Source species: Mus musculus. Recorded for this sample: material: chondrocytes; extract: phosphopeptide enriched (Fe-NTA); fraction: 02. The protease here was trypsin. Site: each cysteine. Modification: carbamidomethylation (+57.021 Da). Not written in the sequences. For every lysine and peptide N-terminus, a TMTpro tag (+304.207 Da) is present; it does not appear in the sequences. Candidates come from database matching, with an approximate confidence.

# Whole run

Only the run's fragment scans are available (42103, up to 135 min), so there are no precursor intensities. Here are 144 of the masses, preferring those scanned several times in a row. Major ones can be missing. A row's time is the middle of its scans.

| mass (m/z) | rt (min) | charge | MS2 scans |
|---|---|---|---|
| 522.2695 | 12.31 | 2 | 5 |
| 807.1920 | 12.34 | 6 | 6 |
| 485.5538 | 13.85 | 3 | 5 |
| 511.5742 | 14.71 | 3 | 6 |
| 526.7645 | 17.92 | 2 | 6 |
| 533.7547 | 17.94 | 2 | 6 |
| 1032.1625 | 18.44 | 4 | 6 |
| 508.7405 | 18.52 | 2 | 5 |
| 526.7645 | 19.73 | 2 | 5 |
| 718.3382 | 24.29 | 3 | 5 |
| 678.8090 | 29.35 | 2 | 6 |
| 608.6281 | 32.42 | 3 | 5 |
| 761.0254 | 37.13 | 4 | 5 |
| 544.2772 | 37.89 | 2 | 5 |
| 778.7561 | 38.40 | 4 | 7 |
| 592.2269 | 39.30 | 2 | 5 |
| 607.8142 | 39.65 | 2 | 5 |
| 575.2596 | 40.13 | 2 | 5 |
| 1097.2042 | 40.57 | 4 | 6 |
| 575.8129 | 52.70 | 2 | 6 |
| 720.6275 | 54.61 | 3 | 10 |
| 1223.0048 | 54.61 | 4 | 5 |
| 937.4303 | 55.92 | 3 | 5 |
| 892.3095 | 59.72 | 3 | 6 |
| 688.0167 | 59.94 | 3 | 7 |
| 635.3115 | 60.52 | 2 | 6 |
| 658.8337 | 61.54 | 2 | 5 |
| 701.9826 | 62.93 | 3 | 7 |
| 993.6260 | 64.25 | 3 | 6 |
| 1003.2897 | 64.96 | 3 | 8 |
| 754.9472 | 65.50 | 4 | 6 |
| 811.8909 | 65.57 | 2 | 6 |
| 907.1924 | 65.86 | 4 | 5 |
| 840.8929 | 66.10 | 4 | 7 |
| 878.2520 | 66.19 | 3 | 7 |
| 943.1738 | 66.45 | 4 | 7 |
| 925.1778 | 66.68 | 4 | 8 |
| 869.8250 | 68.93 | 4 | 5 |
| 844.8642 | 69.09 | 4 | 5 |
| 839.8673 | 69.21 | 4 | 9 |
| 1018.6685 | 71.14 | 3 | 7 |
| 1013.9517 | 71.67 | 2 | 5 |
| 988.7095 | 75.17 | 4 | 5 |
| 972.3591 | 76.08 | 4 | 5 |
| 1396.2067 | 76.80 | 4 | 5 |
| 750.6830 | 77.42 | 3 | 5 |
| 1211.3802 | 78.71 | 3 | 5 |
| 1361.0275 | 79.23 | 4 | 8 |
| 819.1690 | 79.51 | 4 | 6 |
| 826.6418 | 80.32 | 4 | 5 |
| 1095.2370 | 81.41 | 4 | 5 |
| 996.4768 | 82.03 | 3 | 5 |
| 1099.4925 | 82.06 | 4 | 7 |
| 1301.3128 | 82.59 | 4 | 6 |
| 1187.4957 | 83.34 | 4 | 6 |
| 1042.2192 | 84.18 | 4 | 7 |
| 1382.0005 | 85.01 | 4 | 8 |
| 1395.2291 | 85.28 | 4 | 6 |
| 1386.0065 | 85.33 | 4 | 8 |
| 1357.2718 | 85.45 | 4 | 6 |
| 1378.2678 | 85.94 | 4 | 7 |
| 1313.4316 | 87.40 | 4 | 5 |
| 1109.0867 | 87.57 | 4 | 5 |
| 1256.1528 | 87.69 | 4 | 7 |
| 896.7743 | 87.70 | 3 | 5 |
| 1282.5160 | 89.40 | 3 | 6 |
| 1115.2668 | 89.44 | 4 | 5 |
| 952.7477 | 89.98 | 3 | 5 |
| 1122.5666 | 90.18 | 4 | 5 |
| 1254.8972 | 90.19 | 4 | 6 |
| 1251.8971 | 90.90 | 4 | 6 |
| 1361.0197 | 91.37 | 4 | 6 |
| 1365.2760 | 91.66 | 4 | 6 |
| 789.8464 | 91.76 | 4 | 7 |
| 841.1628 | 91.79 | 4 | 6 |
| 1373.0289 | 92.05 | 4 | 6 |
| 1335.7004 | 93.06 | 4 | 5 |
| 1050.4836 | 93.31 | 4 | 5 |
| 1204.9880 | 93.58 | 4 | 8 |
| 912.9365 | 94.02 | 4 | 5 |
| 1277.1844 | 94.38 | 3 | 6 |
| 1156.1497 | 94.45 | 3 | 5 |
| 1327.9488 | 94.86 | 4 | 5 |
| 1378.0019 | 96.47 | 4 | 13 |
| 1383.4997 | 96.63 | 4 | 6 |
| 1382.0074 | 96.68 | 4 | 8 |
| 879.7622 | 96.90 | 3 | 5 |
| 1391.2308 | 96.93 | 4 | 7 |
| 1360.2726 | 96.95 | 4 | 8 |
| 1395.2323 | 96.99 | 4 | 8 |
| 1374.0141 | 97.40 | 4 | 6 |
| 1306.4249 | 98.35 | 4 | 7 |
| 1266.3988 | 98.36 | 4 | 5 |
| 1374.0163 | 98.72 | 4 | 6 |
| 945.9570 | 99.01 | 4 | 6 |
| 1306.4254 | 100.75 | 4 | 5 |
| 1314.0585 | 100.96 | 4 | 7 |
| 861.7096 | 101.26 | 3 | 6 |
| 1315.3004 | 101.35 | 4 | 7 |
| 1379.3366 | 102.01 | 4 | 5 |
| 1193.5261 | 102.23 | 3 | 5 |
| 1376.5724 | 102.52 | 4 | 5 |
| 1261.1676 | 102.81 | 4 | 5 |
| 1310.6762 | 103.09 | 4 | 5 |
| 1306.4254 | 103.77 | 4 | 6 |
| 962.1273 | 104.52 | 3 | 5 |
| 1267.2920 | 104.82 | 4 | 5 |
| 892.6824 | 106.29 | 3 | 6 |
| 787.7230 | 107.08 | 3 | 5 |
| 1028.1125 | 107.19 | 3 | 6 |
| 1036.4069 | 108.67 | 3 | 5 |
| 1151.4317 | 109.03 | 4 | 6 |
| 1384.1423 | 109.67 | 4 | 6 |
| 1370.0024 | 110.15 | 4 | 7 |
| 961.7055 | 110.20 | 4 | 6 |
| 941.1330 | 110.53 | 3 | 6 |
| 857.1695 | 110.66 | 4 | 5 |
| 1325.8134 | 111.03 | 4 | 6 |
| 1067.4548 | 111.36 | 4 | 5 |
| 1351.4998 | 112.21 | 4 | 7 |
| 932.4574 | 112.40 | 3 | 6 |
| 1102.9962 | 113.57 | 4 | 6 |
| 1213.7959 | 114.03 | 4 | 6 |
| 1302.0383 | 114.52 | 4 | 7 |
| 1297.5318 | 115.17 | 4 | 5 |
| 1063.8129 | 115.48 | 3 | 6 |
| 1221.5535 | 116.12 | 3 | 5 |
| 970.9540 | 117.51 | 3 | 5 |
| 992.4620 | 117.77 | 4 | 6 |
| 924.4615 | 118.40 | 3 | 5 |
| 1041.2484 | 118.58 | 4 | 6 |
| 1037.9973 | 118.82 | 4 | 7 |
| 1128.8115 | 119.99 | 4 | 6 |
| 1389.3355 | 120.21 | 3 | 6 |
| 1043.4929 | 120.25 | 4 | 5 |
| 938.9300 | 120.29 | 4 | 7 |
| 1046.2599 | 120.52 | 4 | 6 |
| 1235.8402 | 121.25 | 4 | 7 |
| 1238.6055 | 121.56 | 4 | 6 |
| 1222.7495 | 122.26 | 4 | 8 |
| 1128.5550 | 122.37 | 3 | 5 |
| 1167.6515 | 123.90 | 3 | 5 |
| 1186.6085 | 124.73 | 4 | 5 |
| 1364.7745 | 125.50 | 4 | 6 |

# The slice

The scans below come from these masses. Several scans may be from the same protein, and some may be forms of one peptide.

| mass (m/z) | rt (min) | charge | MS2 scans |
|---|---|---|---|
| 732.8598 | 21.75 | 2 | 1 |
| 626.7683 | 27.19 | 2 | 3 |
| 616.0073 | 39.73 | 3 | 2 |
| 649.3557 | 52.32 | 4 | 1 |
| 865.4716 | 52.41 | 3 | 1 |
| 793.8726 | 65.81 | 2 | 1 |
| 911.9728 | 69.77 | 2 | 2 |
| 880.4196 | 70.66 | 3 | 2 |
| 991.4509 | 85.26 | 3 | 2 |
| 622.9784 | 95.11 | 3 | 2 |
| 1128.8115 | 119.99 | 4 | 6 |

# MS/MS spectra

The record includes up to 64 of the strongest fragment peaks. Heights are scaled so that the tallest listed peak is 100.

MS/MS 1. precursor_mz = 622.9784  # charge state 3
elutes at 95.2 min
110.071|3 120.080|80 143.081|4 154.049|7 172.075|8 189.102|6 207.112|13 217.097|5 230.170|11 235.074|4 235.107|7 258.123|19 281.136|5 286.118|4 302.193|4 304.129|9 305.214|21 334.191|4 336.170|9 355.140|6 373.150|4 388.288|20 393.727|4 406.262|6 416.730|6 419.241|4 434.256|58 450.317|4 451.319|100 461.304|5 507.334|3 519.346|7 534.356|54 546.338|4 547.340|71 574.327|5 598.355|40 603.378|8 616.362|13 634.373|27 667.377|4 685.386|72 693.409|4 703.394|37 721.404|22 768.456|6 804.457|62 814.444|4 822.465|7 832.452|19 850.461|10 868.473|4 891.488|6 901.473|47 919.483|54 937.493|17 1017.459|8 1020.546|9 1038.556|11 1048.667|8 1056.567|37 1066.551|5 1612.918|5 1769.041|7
Sequence: ELSSFS(+79.97)FSM(+15.99)K (confidence 85%); ELSS(+79.97)FSFSM(+15.99)K (confidence 10%)
Localization is not certain.
Fragment matches under the best match: 451.319 = y1+ +K, 598.355 = y2+ +M(+15.99), 685.386 = y3+ +S, 832.452 = y4+ +F, 416.730 = y4++, 434.256 = b1+ +E, 547.340 = b2+ +L, 634.373 = b3+ +S, 721.404 = b4+ +S, 868.473 = b5+ +F, 534.356 = y2-CH4SO+, 667.377 = y3-H2O+, 334.191 = y3-H2O++, 768.456 = y4-CH4SO+, 814.444 = y4-H2O+, 901.473 = y5-H3PO4+, 616.362 = b3-H2O+, 703.394 = b4-H2O+, 850.461 = b5-H2O+, 937.493 = b6-H3PO4+, 1017.459 = b6-H2O+, 406.262 = a1+, 519.346 = a2+, 693.409 = a4+, 207.112 = internal SF-CO, 217.097 = internal SF-H2O, 235.074 = internal SM(+15.99), 235.107 = internal SF, 120.080 = imm F, 305.214 = whole tag

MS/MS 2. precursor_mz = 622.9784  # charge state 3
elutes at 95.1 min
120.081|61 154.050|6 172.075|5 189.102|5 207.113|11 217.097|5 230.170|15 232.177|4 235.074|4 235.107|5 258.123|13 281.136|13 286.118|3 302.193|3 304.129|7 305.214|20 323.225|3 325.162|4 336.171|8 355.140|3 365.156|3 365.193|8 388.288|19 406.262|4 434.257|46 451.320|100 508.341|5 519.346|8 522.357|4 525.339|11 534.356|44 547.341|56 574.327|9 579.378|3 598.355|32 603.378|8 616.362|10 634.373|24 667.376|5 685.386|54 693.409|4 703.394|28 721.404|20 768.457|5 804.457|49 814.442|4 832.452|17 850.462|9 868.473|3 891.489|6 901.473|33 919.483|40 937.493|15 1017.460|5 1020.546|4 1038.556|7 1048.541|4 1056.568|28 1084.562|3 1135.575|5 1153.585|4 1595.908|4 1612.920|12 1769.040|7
The same precursor as scan 1 and at about the same time. The peaks in common include that scan's b2+, b3+, b4+, b5+, y1+, y2+, y3+ and y4+.
Sequence: ELSSFS(+79.97)FSM(+15.99)K (confidence 98%)
Fragment matches: 451.320 = y1+ +K, 598.355 = y2+ +M(+15.99), 685.386 = y3+ +S, 832.452 = y4+ +F, 434.257 = b1+ +E, 547.341 = b2+ +L, 634.373 = b3+ +S, 721.404 = b4+ +S, 868.473 = b5+ +F, 534.356 = y2-CH4SO+, 667.376 = y3-H2O+, 768.457 = y4-CH4SO+, 814.442 = y4-H2O+, 901.473 = y5-H3PO4+, 1048.541 = y6-H3PO4+, 1135.575 = y7-H3PO4+, 616.362 = b3-H2O+, 703.394 = b4-H2O+, 850.462 = b5-H2O+, 937.493 = b6-H3PO4+, 1017.460 = b6-H2O+, 1084.562 = b7-H3PO4+, 406.262 = a1+, 519.346 = a2+, 693.409 = a4+, 207.113 = internal SF-CO, 217.097 = internal SF-H2O, 235.074 = internal SM(+15.99), 235.107 = internal SF, 120.081 = imm F, 305.214 = whole tag

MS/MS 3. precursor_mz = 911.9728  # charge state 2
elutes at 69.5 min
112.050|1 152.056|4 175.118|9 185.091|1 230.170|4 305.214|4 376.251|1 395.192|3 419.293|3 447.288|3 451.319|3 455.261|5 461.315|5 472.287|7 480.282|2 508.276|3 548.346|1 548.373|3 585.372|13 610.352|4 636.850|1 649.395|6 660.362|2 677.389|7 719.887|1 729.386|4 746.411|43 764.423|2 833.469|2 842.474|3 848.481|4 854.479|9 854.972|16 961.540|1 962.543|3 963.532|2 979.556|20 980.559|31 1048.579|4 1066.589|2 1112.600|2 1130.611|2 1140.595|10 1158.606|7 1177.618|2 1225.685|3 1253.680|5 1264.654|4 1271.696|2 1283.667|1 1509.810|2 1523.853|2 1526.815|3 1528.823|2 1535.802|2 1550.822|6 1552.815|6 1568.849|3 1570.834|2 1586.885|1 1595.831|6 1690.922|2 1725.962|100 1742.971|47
Sequence: RSES(+79.97)PPAELPSLR (confidence 99%)
Fragment matches: 175.118 = y1+ +R, 472.287 = y4+ +PSL, 585.372 = y5+ +L, 979.556 = y9+, 461.315 = b1+ +R, 548.346 = b2+ +S, 677.389 = b3+ +E, 455.261 = y4-NH3+, 961.540 = y9-H2O+, 1048.579 = y10-H3PO4+, 1177.618 = y11-H3PO4+, 1264.654 = y12-H3PO4+, 660.362 = b3-NH3+, 746.411 = b4-H3PO4+, 1140.595 = b8-H3PO4+, 1253.680 = b9-H3PO4+, 649.395 = a3+, 395.192 = internal PPAE, 508.276 = internal PPAEL, 305.214 = whole tag

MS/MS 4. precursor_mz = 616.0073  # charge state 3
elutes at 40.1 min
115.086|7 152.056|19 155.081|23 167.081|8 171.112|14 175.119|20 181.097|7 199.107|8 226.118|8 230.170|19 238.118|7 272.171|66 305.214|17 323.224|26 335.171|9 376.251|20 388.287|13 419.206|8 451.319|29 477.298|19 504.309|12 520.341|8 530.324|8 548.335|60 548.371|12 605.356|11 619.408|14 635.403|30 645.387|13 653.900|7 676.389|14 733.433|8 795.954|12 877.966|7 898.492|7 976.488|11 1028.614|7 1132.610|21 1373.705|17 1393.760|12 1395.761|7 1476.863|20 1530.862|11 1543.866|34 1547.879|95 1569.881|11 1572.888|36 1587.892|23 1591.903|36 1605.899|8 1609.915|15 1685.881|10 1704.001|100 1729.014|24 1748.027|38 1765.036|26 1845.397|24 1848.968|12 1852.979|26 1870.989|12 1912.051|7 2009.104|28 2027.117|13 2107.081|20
Sequence: AQTAPTKTS(+79.97)PR (confidence 85%); something unlisted (confidence 15%)
Fragment matches: 175.119 = y1+ +R, 272.171 = y2+ +P, 376.251 = b1+ +A, 504.309 = b2+ +Q, 605.356 = b3+ +T, 676.389 = b4+ +A, 653.900 = b7++ +PTK, 645.387 = b7-NH3++, 1476.863 = b9-H3PO4+, 305.214 = whole tag

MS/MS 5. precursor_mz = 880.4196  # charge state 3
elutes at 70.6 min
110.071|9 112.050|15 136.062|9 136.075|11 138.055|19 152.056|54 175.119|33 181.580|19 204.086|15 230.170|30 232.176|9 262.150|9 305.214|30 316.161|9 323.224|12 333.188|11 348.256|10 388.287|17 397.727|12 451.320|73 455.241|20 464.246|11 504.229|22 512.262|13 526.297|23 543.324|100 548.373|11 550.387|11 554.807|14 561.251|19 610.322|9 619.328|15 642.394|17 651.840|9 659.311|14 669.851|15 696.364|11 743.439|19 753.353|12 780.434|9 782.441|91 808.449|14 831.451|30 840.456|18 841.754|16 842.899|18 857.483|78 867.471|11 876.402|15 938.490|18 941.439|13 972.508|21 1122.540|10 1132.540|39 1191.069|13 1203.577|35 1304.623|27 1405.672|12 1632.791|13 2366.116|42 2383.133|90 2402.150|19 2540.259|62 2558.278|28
Sequence: SLSSTSS(+79.97)SVPTHAAHSGDATTPR picked at isotope +1 (confidence 25%); SSSDHHFSQTVGSASPSM(+15.99)ARSR (confidence 15%); SLSSTSSS(+79.97)VPTHAAHSGDATTPR picked at isotope +1 (confidence 15%); something unlisted (confidence 45%)
Fragment matches under the best match: 175.119 = y1+ +R, 941.439 = y9+, 780.434 = b5+, 867.471 = b6+ +S, 1304.623 = y13-NH3+, 2366.116 = b22-H3PO4+, 110.071 = imm H, 305.214 = whole tag

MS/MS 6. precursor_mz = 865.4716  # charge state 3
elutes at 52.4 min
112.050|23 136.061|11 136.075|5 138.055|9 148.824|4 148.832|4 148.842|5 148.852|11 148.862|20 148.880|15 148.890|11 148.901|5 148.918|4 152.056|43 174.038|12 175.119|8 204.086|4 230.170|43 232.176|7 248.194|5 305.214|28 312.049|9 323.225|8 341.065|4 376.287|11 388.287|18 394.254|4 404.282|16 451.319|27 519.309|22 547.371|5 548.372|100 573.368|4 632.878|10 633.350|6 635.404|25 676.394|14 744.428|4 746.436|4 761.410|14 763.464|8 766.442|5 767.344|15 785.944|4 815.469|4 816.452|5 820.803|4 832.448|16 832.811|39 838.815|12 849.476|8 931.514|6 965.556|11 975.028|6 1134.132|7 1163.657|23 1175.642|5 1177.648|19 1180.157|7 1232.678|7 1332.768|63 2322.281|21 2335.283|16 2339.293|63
Sequence: VDNQAKS(+79.97)PTTTQSPK (confidence 75%); VDNQAKSPT(+79.97)TTQSPK (confidence 20%)
Localization is not certain.
Fragment matches under the best match: 451.319 = y1+ +K, 548.372 = y2+ +P, 635.404 = y3+ +S, 763.464 = y4+ +Q, 965.556 = y6+ +TT, 1163.657 = y8+ +PT, 404.282 = b1+ +V, 519.309 = b2+ +D, 633.350 = b3+ +N, 761.410 = b4+ +Q, 832.448 = b5+ +A, 632.878 = b6++ +K, 746.436 = y4-NH3+, 1232.678 = y9-H3PO4+, 766.442 = b9-H3PO4++, 931.514 = b12-H3PO4++, 975.028 = b13-H3PO4++, 376.287 = a1+, 832.811 = prec-H3PO4+++, 305.214 = whole tag

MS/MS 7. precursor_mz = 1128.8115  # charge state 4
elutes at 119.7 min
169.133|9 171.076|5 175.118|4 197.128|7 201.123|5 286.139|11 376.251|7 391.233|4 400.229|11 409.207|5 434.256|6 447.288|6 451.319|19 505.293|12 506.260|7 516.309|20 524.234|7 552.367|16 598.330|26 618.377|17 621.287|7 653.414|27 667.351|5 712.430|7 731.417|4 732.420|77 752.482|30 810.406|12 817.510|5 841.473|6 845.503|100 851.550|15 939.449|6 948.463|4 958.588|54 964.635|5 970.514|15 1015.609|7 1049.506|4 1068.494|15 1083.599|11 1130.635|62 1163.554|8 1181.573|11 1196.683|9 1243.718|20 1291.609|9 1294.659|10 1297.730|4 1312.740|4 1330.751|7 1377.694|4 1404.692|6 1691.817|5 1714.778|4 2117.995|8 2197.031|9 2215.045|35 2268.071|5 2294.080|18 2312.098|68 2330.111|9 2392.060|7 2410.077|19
Sequence: EALNIIGDISTSTVSTPVPPPVDDTWLQNTSGHS(+79.97)PTPQR (confidence 95%)
Fragment matches: 175.118 = y1+ +R, 400.229 = y3+ +PQ, 598.330 = y5+ +PT, 2410.077 = y21+, 434.256 = b1+ +E, 505.293 = b2+ +A, 618.377 = b3+ +L, 732.420 = b4+ +N, 845.503 = b5+ +I, 958.588 = b6+ +I, 1015.609 = b7+ +G, 1130.635 = b8+ +D, 1243.718 = b9+ +I, 1330.751 = b10+ +S, 667.351 = y6-H3PO4+, 948.463 = y9-H3PO4+, 1049.506 = y10-H3PO4+, 1163.554 = y11-H3PO4+, 1291.609 = y12-H3PO4+, 1404.692 = y13-H3PO4+, 2117.995 = y19-H3PO4+, 2215.045 = y20-H3PO4+, 2312.098 = y21-H3PO4+, 2392.060 = y21-H2O+, 1312.740 = b10-H2O+, 817.510 = a5+, 169.133 = internal PV-CO, 197.128 = internal PV, 201.123 = internal IS, 286.139 = internal IGD, 391.233 = internal PVPP, 409.207 = internal PPVD, 506.260 = internal PPPVD, 524.234 = internal PPVDD, 621.287 = internal PPPVDD

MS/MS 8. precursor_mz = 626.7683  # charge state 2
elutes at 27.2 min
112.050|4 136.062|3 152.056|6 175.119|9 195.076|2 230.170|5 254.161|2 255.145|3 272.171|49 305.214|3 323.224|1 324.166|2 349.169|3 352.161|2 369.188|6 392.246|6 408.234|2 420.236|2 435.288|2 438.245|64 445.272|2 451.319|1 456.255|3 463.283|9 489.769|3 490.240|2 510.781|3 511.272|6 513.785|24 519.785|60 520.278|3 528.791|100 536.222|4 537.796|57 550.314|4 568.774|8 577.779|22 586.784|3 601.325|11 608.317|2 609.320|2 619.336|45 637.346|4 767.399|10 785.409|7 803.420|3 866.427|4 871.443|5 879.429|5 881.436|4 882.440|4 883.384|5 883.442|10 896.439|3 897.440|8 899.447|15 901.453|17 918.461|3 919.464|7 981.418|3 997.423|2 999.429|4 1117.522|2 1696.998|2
Sequence: SASS(+79.97)PS(+79.97)PR (confidence 99%)
Fragment matches: 175.119 = y1+ +R, 272.171 = y2+ +P, 536.222 = y4+ +PS(+79.97), 392.246 = b1+ +S, 463.283 = b2+ +A, 550.314 = b3+ +S, 254.161 = y2-H2O+, 255.145 = y2-NH3+, 438.245 = y4-H3PO4+, 445.272 = b2-H2O+, 619.336 = b4-H3PO4+, 883.384 = b6-H3PO4+, 435.288 = a2+, 577.779 = prec-H3PO4++, 305.214 = whole tag

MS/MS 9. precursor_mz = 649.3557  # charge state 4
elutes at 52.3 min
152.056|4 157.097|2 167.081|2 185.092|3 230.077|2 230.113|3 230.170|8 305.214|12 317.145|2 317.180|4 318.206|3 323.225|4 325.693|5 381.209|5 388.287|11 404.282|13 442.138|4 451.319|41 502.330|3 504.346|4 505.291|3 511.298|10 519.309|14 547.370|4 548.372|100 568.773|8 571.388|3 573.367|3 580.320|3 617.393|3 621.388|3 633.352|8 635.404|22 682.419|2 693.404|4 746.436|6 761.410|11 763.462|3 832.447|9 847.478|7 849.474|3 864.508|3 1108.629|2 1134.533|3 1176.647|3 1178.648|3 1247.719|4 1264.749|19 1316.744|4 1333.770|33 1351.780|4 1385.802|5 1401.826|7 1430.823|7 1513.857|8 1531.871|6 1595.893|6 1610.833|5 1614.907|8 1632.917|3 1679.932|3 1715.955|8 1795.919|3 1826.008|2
Sequence: VDNQAKS(+79.97)PTTTQSPK (confidence 75%); VDNQAKSPT(+79.97)TTQSPK (confidence 20%)
Localization is not certain.
Fragment matches under the best match: 451.319 = y1+ +K, 548.372 = y2+ +P, 635.404 = y3+ +S, 318.206 = y3++, 763.462 = y4+ +Q, 864.508 = y5+ +T, 404.282 = b1+ +V, 519.309 = b2+ +D, 633.352 = b3+ +N, 761.410 = b4+ +Q, 832.447 = b5+ +A, 1264.749 = b6+ +K, 617.393 = y3-H2O+, 746.436 = y4-NH3+, 847.478 = y5-NH3+, 1247.719 = b6-NH3+, 1333.770 = b7-H3PO4+, 1430.823 = b8-H3PO4+, 1531.871 = b9-H3PO4+, 1632.917 = b10-H3PO4+, 157.097 = internal SP-CO, 167.081 = internal SP-H2O, 185.092 = internal SP, 230.077 = internal DN, 230.113 = internal TQ, 317.145 = internal TQS, 504.346 = internal AK, 305.214 = whole tag

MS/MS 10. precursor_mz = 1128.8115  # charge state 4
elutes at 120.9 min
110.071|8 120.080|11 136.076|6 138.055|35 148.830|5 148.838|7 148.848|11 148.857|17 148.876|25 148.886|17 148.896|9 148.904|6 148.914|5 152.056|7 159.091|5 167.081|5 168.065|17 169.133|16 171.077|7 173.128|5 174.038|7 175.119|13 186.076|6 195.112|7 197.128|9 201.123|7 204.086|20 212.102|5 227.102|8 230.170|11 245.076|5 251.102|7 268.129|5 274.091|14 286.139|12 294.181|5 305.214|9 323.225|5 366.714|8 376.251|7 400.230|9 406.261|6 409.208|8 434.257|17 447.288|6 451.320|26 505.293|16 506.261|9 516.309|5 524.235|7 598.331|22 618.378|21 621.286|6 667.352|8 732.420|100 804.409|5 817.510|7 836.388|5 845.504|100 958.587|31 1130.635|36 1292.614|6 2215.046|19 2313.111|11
The same precursor as scan 7. Recurring here: scan 7's b3+, b4+, b5+, b6+, b8+, y1+, y3+ and y5+.
Sequence: EALNIIGDISTSTVSTPVPPPVDDTWLQNTSGHS(+79.97)PTPQR (confidence 90%)
Fragment matches: 175.119 = y1+ +R, 400.230 = y3+ +PQ, 598.331 = y5+ +PT, 434.257 = b1+ +E, 505.293 = b2+ +A, 618.378 = b3+ +L, 732.420 = b4+ +N, 845.504 = b5+ +I, 958.587 = b6+ +I, 1130.635 = b8+ +GD, 667.352 = y6-H3PO4+, 804.409 = y7-H3PO4+, 2215.046 = y20-H3PO4+, 406.261 = a1+, 817.510 = a5+, 169.133 = internal PV-CO, 173.128 = internal IS-CO, 195.112 = internal PP, 197.128 = internal PV, 201.123 = internal IS, 286.139 = internal IGD, 294.181 = internal PVP, 409.208 = internal PPVD, 506.261 = internal PPPVD, 524.235 = internal PPVDD, 621.286 = internal PPPVDD, 110.071 = imm H, 159.091 = imm W, 305.214 = whole tag

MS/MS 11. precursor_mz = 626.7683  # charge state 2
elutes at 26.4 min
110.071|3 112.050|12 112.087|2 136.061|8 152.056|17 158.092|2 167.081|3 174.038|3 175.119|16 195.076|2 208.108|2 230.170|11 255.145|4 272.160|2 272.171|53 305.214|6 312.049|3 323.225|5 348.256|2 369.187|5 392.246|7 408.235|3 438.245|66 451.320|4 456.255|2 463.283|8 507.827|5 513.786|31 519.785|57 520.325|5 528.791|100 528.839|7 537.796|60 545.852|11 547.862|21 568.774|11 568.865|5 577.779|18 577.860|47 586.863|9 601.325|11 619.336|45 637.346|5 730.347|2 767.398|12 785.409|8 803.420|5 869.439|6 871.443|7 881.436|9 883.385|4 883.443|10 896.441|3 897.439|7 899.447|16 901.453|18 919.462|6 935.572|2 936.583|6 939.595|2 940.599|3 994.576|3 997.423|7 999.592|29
The same precursor as scan 8. The peaks in common include that scan's b1+, b2+, y1+ and y2+.
Sequence: SASS(+79.97)PS(+79.97)PR (confidence 90%); SAS(+79.97)SPS(+79.97)PR (confidence 5%)
Localization is not certain.
Fragment matches under the best match: 175.119 = y1+ +R, 272.171 = y2+ +P, 392.246 = b1+ +S, 463.283 = b2+ +A, 158.092 = y1-NH3+, 255.145 = y2-NH3+, 438.245 = y4-H3PO4+, 619.336 = b4-H3PO4+, 883.385 = b6-H3PO4+, 577.779 = prec-H3PO4++, 112.087 = imm R-NH3, 305.214 = whole tag

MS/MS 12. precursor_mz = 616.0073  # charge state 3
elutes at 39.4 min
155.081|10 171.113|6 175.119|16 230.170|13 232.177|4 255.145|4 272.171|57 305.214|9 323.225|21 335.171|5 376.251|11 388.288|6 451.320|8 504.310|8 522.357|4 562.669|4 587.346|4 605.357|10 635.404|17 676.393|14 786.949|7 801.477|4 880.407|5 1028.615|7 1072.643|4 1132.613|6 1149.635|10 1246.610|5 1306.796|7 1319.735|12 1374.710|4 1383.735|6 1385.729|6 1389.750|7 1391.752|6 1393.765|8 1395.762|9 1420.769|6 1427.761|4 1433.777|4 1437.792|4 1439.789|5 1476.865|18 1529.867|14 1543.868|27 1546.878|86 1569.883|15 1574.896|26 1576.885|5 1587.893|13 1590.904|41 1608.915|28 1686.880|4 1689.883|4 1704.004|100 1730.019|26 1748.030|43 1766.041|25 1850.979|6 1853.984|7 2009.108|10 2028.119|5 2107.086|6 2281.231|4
The same precursor as scan 4. The peaks in common include that scan's b1+, b2+, b3+, b4+, y1+ and y2+.
Sequence: AQTAPTKTS(+79.97)PR (confidence 95%)
Fragment matches: 175.119 = y1+ +R, 272.171 = y2+ +P, 376.251 = b1+ +A, 504.310 = b2+ +Q, 605.357 = b3+ +T, 676.393 = b4+ +A, 1306.796 = b7+ +PTK, 255.145 = y2-NH3+, 1072.643 = y7-H3PO4+, 587.346 = b3-H2O+, 1476.865 = b9-H3PO4+, 305.214 = whole tag

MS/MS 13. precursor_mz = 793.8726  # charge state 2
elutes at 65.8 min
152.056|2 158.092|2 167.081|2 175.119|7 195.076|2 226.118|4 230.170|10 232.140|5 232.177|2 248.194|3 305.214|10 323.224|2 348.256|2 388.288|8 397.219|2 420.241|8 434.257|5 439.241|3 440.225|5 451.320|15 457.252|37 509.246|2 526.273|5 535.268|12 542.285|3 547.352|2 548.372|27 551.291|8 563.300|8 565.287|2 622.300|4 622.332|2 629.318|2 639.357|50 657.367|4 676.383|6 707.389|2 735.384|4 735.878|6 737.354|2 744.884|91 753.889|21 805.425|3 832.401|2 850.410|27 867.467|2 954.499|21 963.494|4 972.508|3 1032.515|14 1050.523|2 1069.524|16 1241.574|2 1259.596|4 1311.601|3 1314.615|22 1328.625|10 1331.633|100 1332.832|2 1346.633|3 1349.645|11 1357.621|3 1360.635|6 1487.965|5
Sequence: DDSLDLS(+79.97)PQGR (confidence 99%)
Fragment matches: 175.119 = y1+ +R, 232.140 = y2+ +G, 457.252 = y4+ +PQ, 420.241 = b1+ +D, 535.268 = b2+ +D, 622.300 = b3+ +S, 735.384 = b4+ +L, 850.410 = b5+ +D, 963.494 = b6+ +L, 158.092 = y1-NH3+, 439.241 = y4-H2O+, 440.225 = y4-NH3+, 526.273 = y5-H3PO4+, 639.357 = y6-H3PO4+, 867.467 = y8-H3PO4+, 954.499 = y9-H3PO4+, 1069.524 = y10-H3PO4+, 832.401 = b5-H2O+, 1032.515 = b7-H3PO4+, 707.389 = a4+, 744.884 = prec-H3PO4++, 226.118 = internal PQ, 305.214 = whole tag

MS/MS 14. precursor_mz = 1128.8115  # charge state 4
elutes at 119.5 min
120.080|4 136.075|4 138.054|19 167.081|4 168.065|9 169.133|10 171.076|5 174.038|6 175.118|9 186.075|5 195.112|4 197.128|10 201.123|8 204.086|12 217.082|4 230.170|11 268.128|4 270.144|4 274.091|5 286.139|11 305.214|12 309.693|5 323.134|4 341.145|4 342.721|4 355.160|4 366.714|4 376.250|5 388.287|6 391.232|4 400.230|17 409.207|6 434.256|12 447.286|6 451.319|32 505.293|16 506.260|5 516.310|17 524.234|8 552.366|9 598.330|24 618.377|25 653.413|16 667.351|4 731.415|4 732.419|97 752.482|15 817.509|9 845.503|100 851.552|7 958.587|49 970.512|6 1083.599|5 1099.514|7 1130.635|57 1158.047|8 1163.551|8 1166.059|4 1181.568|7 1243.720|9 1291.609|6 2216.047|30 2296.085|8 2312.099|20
Same precursor as scan 7 and at about the same time. Recurring here: that scan's b4+, b5+, b6+, b8+, b9+, y1+, y3+ and y5+.
Sequence: EALNIIGDISTSTVSTPVPPPVDDTWLQNTSGHS(+79.97)PTPQR (confidence 80%); EALNIIGDISTSTVSTPVPPPVDDTWLQNTS(+79.97)GHSPTPQR (confidence 5%); something unlisted (confidence 15%)
Localization is not certain.
Fragment matches under the best match: 175.118 = y1+ +R, 400.230 = y3+ +PQ, 598.330 = y5+ +PT, 434.256 = b1+ +E, 505.293 = b2+ +A, 618.377 = b3+ +L, 732.419 = b4+ +N, 845.503 = b5+ +I, 958.587 = b6+ +I, 1130.635 = b8+ +GD, 1243.720 = b9+ +I, 667.351 = y6-H3PO4+, 1163.551 = y11-H3PO4+, 1291.609 = y12-H3PO4+, 2312.099 = y21-H3PO4+, 817.509 = a5+, 169.133 = internal PV-CO, 195.112 = internal PP, 197.128 = internal PV, 201.123 = internal IS, 217.082 = internal DT, 286.139 = internal IGD, 391.232 = internal PVPP, 409.207 = internal PPVD, 506.260 = internal PPPVD, 524.234 = internal PPVDD, 305.214 = whole tag

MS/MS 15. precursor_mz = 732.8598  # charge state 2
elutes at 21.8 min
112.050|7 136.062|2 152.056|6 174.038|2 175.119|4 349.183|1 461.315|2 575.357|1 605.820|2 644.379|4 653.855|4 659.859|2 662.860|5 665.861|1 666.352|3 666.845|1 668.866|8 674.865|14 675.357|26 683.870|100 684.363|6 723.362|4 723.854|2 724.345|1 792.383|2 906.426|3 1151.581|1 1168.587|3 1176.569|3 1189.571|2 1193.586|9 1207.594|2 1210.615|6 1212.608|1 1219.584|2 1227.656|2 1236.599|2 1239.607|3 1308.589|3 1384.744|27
Sequence: RNS(+79.97)SSSLSSR (confidence 98%)
Fragment matches: 175.119 = y1+ +R, 349.183 = y3+ +SS, 723.362 = y7+, 461.315 = b1+ +R, 575.357 = b2+ +N, 792.383 = y8-H3PO4+, 906.426 = y9-H3PO4+, 644.379 = b3-H3PO4+, 683.870 = prec-H3PO4++, 723.854 = prec-H2O++, 724.345 = prec-NH3++

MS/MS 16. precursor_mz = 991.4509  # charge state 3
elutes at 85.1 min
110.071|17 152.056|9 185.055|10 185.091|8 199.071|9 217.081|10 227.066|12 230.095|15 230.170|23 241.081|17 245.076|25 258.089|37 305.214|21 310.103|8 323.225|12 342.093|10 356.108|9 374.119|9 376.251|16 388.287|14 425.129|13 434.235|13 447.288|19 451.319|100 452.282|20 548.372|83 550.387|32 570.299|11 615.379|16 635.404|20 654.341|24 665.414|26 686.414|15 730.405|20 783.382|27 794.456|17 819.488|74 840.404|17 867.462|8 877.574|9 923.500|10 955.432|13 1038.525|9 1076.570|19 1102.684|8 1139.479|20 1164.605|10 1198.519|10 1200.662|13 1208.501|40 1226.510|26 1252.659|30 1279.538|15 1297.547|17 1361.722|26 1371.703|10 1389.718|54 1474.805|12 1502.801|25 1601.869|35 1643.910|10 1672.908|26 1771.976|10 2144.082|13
Sequence: FSDEGDS(+79.97)DSALDSVSPCPSSPK (confidence 50%); FSDEGDSDSALDSVS(+79.97)PCPSSPK (confidence 30%); FSDEGDSDS(+79.97)ALDSVSPCPSSPK (confidence 15%)
Localization is not certain.
Fragment matches under the best match: 451.319 = y1+ +K, 548.372 = y2+ +P, 635.404 = y3+ +S, 819.488 = y5+ +PS, 1076.570 = y7+ +PC, 452.282 = b1+ +F, 654.341 = b3+ +SD, 783.382 = b4+ +E, 840.404 = b5+ +G, 955.432 = b6+ +D, 1208.501 = y20-H2O++, 1139.479 = b8-H3PO4+, 1226.510 = b9-H3PO4+, 1297.547 = b10-H3PO4+, 305.214 = whole tag

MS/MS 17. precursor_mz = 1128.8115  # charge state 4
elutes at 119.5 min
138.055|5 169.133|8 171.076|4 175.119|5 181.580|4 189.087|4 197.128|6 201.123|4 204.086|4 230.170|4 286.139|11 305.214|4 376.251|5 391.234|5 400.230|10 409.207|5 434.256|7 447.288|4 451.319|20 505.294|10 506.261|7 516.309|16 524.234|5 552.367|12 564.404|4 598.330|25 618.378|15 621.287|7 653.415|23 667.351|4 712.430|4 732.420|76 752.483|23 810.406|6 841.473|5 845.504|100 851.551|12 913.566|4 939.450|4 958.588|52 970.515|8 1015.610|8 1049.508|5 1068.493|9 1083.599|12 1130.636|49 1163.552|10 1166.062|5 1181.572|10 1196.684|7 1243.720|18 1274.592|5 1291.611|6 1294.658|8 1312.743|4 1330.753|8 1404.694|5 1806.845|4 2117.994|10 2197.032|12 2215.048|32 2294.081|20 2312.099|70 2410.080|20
Same precursor as scan 7 and at about the same time. Recurring here: that scan's b7+, b8+, b9+, b10+, y1+, y3+, y5+ and y21+.
Sequence: EALNIIGDISTSTVSTPVPPPVDDTWLQNTSGHS(+79.97)PTPQR (confidence 95%)
Fragment matches: 175.119 = y1+ +R, 400.230 = y3+ +PQ, 598.330 = y5+ +PT, 2410.080 = y21+, 434.256 = b1+ +E, 505.294 = b2+ +A, 618.378 = b3+ +L, 732.420 = b4+ +N, 845.504 = b5+ +I, 958.588 = b6+ +I, 1015.610 = b7+ +G, 1130.636 = b8+ +D, 1243.720 = b9+ +I, 1330.753 = b10+ +S, 667.351 = y6-H3PO4+, 1049.508 = y10-H3PO4+, 1163.552 = y11-H3PO4+, 1291.611 = y12-H3PO4+, 1404.694 = y13-H3PO4+, 1806.845 = y16-H3PO4+, 2117.994 = y19-H3PO4+, 2215.048 = y20-H3PO4+, 2312.099 = y21-H3PO4+, 1312.743 = b10-H2O+, 169.133 = internal PV-CO, 171.076 = internal ST-H2O, 189.087 = internal ST, 197.128 = internal PV, 201.123 = internal IS, 286.139 = internal IGD, 391.234 = internal PVPP, 409.207 = internal PPVD, 506.261 = internal PPPVD, 524.234 = internal PPVDD, 621.287 = internal PPPVDD, 305.214 = whole tag

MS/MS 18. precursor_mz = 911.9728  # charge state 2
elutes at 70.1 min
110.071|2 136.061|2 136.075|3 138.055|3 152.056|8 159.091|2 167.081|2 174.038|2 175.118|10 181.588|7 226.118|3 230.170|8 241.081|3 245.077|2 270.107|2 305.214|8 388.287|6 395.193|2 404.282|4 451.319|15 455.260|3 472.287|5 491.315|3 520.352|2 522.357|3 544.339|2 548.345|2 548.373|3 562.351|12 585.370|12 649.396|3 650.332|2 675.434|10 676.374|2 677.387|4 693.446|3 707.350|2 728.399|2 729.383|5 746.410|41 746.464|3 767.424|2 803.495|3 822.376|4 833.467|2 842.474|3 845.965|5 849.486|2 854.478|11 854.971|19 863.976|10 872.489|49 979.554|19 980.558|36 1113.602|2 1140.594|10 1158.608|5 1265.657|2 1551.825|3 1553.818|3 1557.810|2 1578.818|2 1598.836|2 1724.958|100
The same precursor as scan 3. Recurring here: scan 3's b2+, b3+, y1+, y4+, y5+ and y9+.
Sequence: RSES(+79.97)PPAELPSLR (confidence 99%)
Fragment matches: 175.118 = y1+ +R, 472.287 = y4+ +PSL, 585.370 = y5+ +L, 979.554 = y9+, 548.345 = b2+ +RS, 677.387 = b3+ +E, 455.260 = y4-NH3+, 746.410 = b4-H3PO4+, 1140.594 = b8-H3PO4+, 520.352 = a2+, 649.396 = a3+, 395.193 = internal PPAE, 305.214 = whole tag

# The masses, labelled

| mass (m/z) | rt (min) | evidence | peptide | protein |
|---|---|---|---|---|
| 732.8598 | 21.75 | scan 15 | RNS(+79.97)SSSLSSR | Dlc1 |
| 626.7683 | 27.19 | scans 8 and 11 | SASS(+79.97)PS(+79.97)PR | Trip12 |
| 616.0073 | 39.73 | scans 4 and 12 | AQTAPTKTS(+79.97)PR | Trip12 |
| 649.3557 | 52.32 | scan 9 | VDNQAKS(+79.97)PTTTQSPK (site uncertain) | Trip12 |
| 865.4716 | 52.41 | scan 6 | VDNQAKS(+79.97)PTTTQSPK (site uncertain) | Trip12 |
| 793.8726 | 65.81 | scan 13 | DDSLDLS(+79.97)PQGR | Trip12 |
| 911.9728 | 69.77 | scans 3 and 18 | RSES(+79.97)PPAELPSLR | Trip12 |
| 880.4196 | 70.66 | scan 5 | SLSSTSS(+79.97)SVPTHAAHSGDATTPR picked at isotope +1 (only a guess) | Dlc1, if the peptide is right |
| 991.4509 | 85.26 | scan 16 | FSDEGDS(+79.97)DSALDSVSPCPSSPK (site uncertain) | Dlc1 |
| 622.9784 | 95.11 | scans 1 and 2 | ELSSFS(+79.97)FSM(+15.99)K | Dlc1 |
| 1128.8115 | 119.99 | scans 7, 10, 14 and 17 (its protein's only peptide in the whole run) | EALNIIGDISTSTVSTPVPPPVDDTWLQNTSGHS(+79.97)PTPQR | Dnm2 (rests on one peptide) |

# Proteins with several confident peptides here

- Scans 1, 2, 15 and 16: 3 peptides of Rho GTPase-activating protein 7 (Dlc1, Q9R0Z9). These scans cover residues 209-218, 430-439 and 491-512 of its 1092 residues. Scan 5 may belong here too.
- Scans 3, 4, 6, 8, 9, 11, 12, 13 and 18: 5 peptides of E3 ubiquitin-protein ligase TRIP12 (Trip12, G5E870). These scans cover residues 236-243, 309-321, 1018-1028, 1057-1071 and 1452-1462 of its 2025 residues.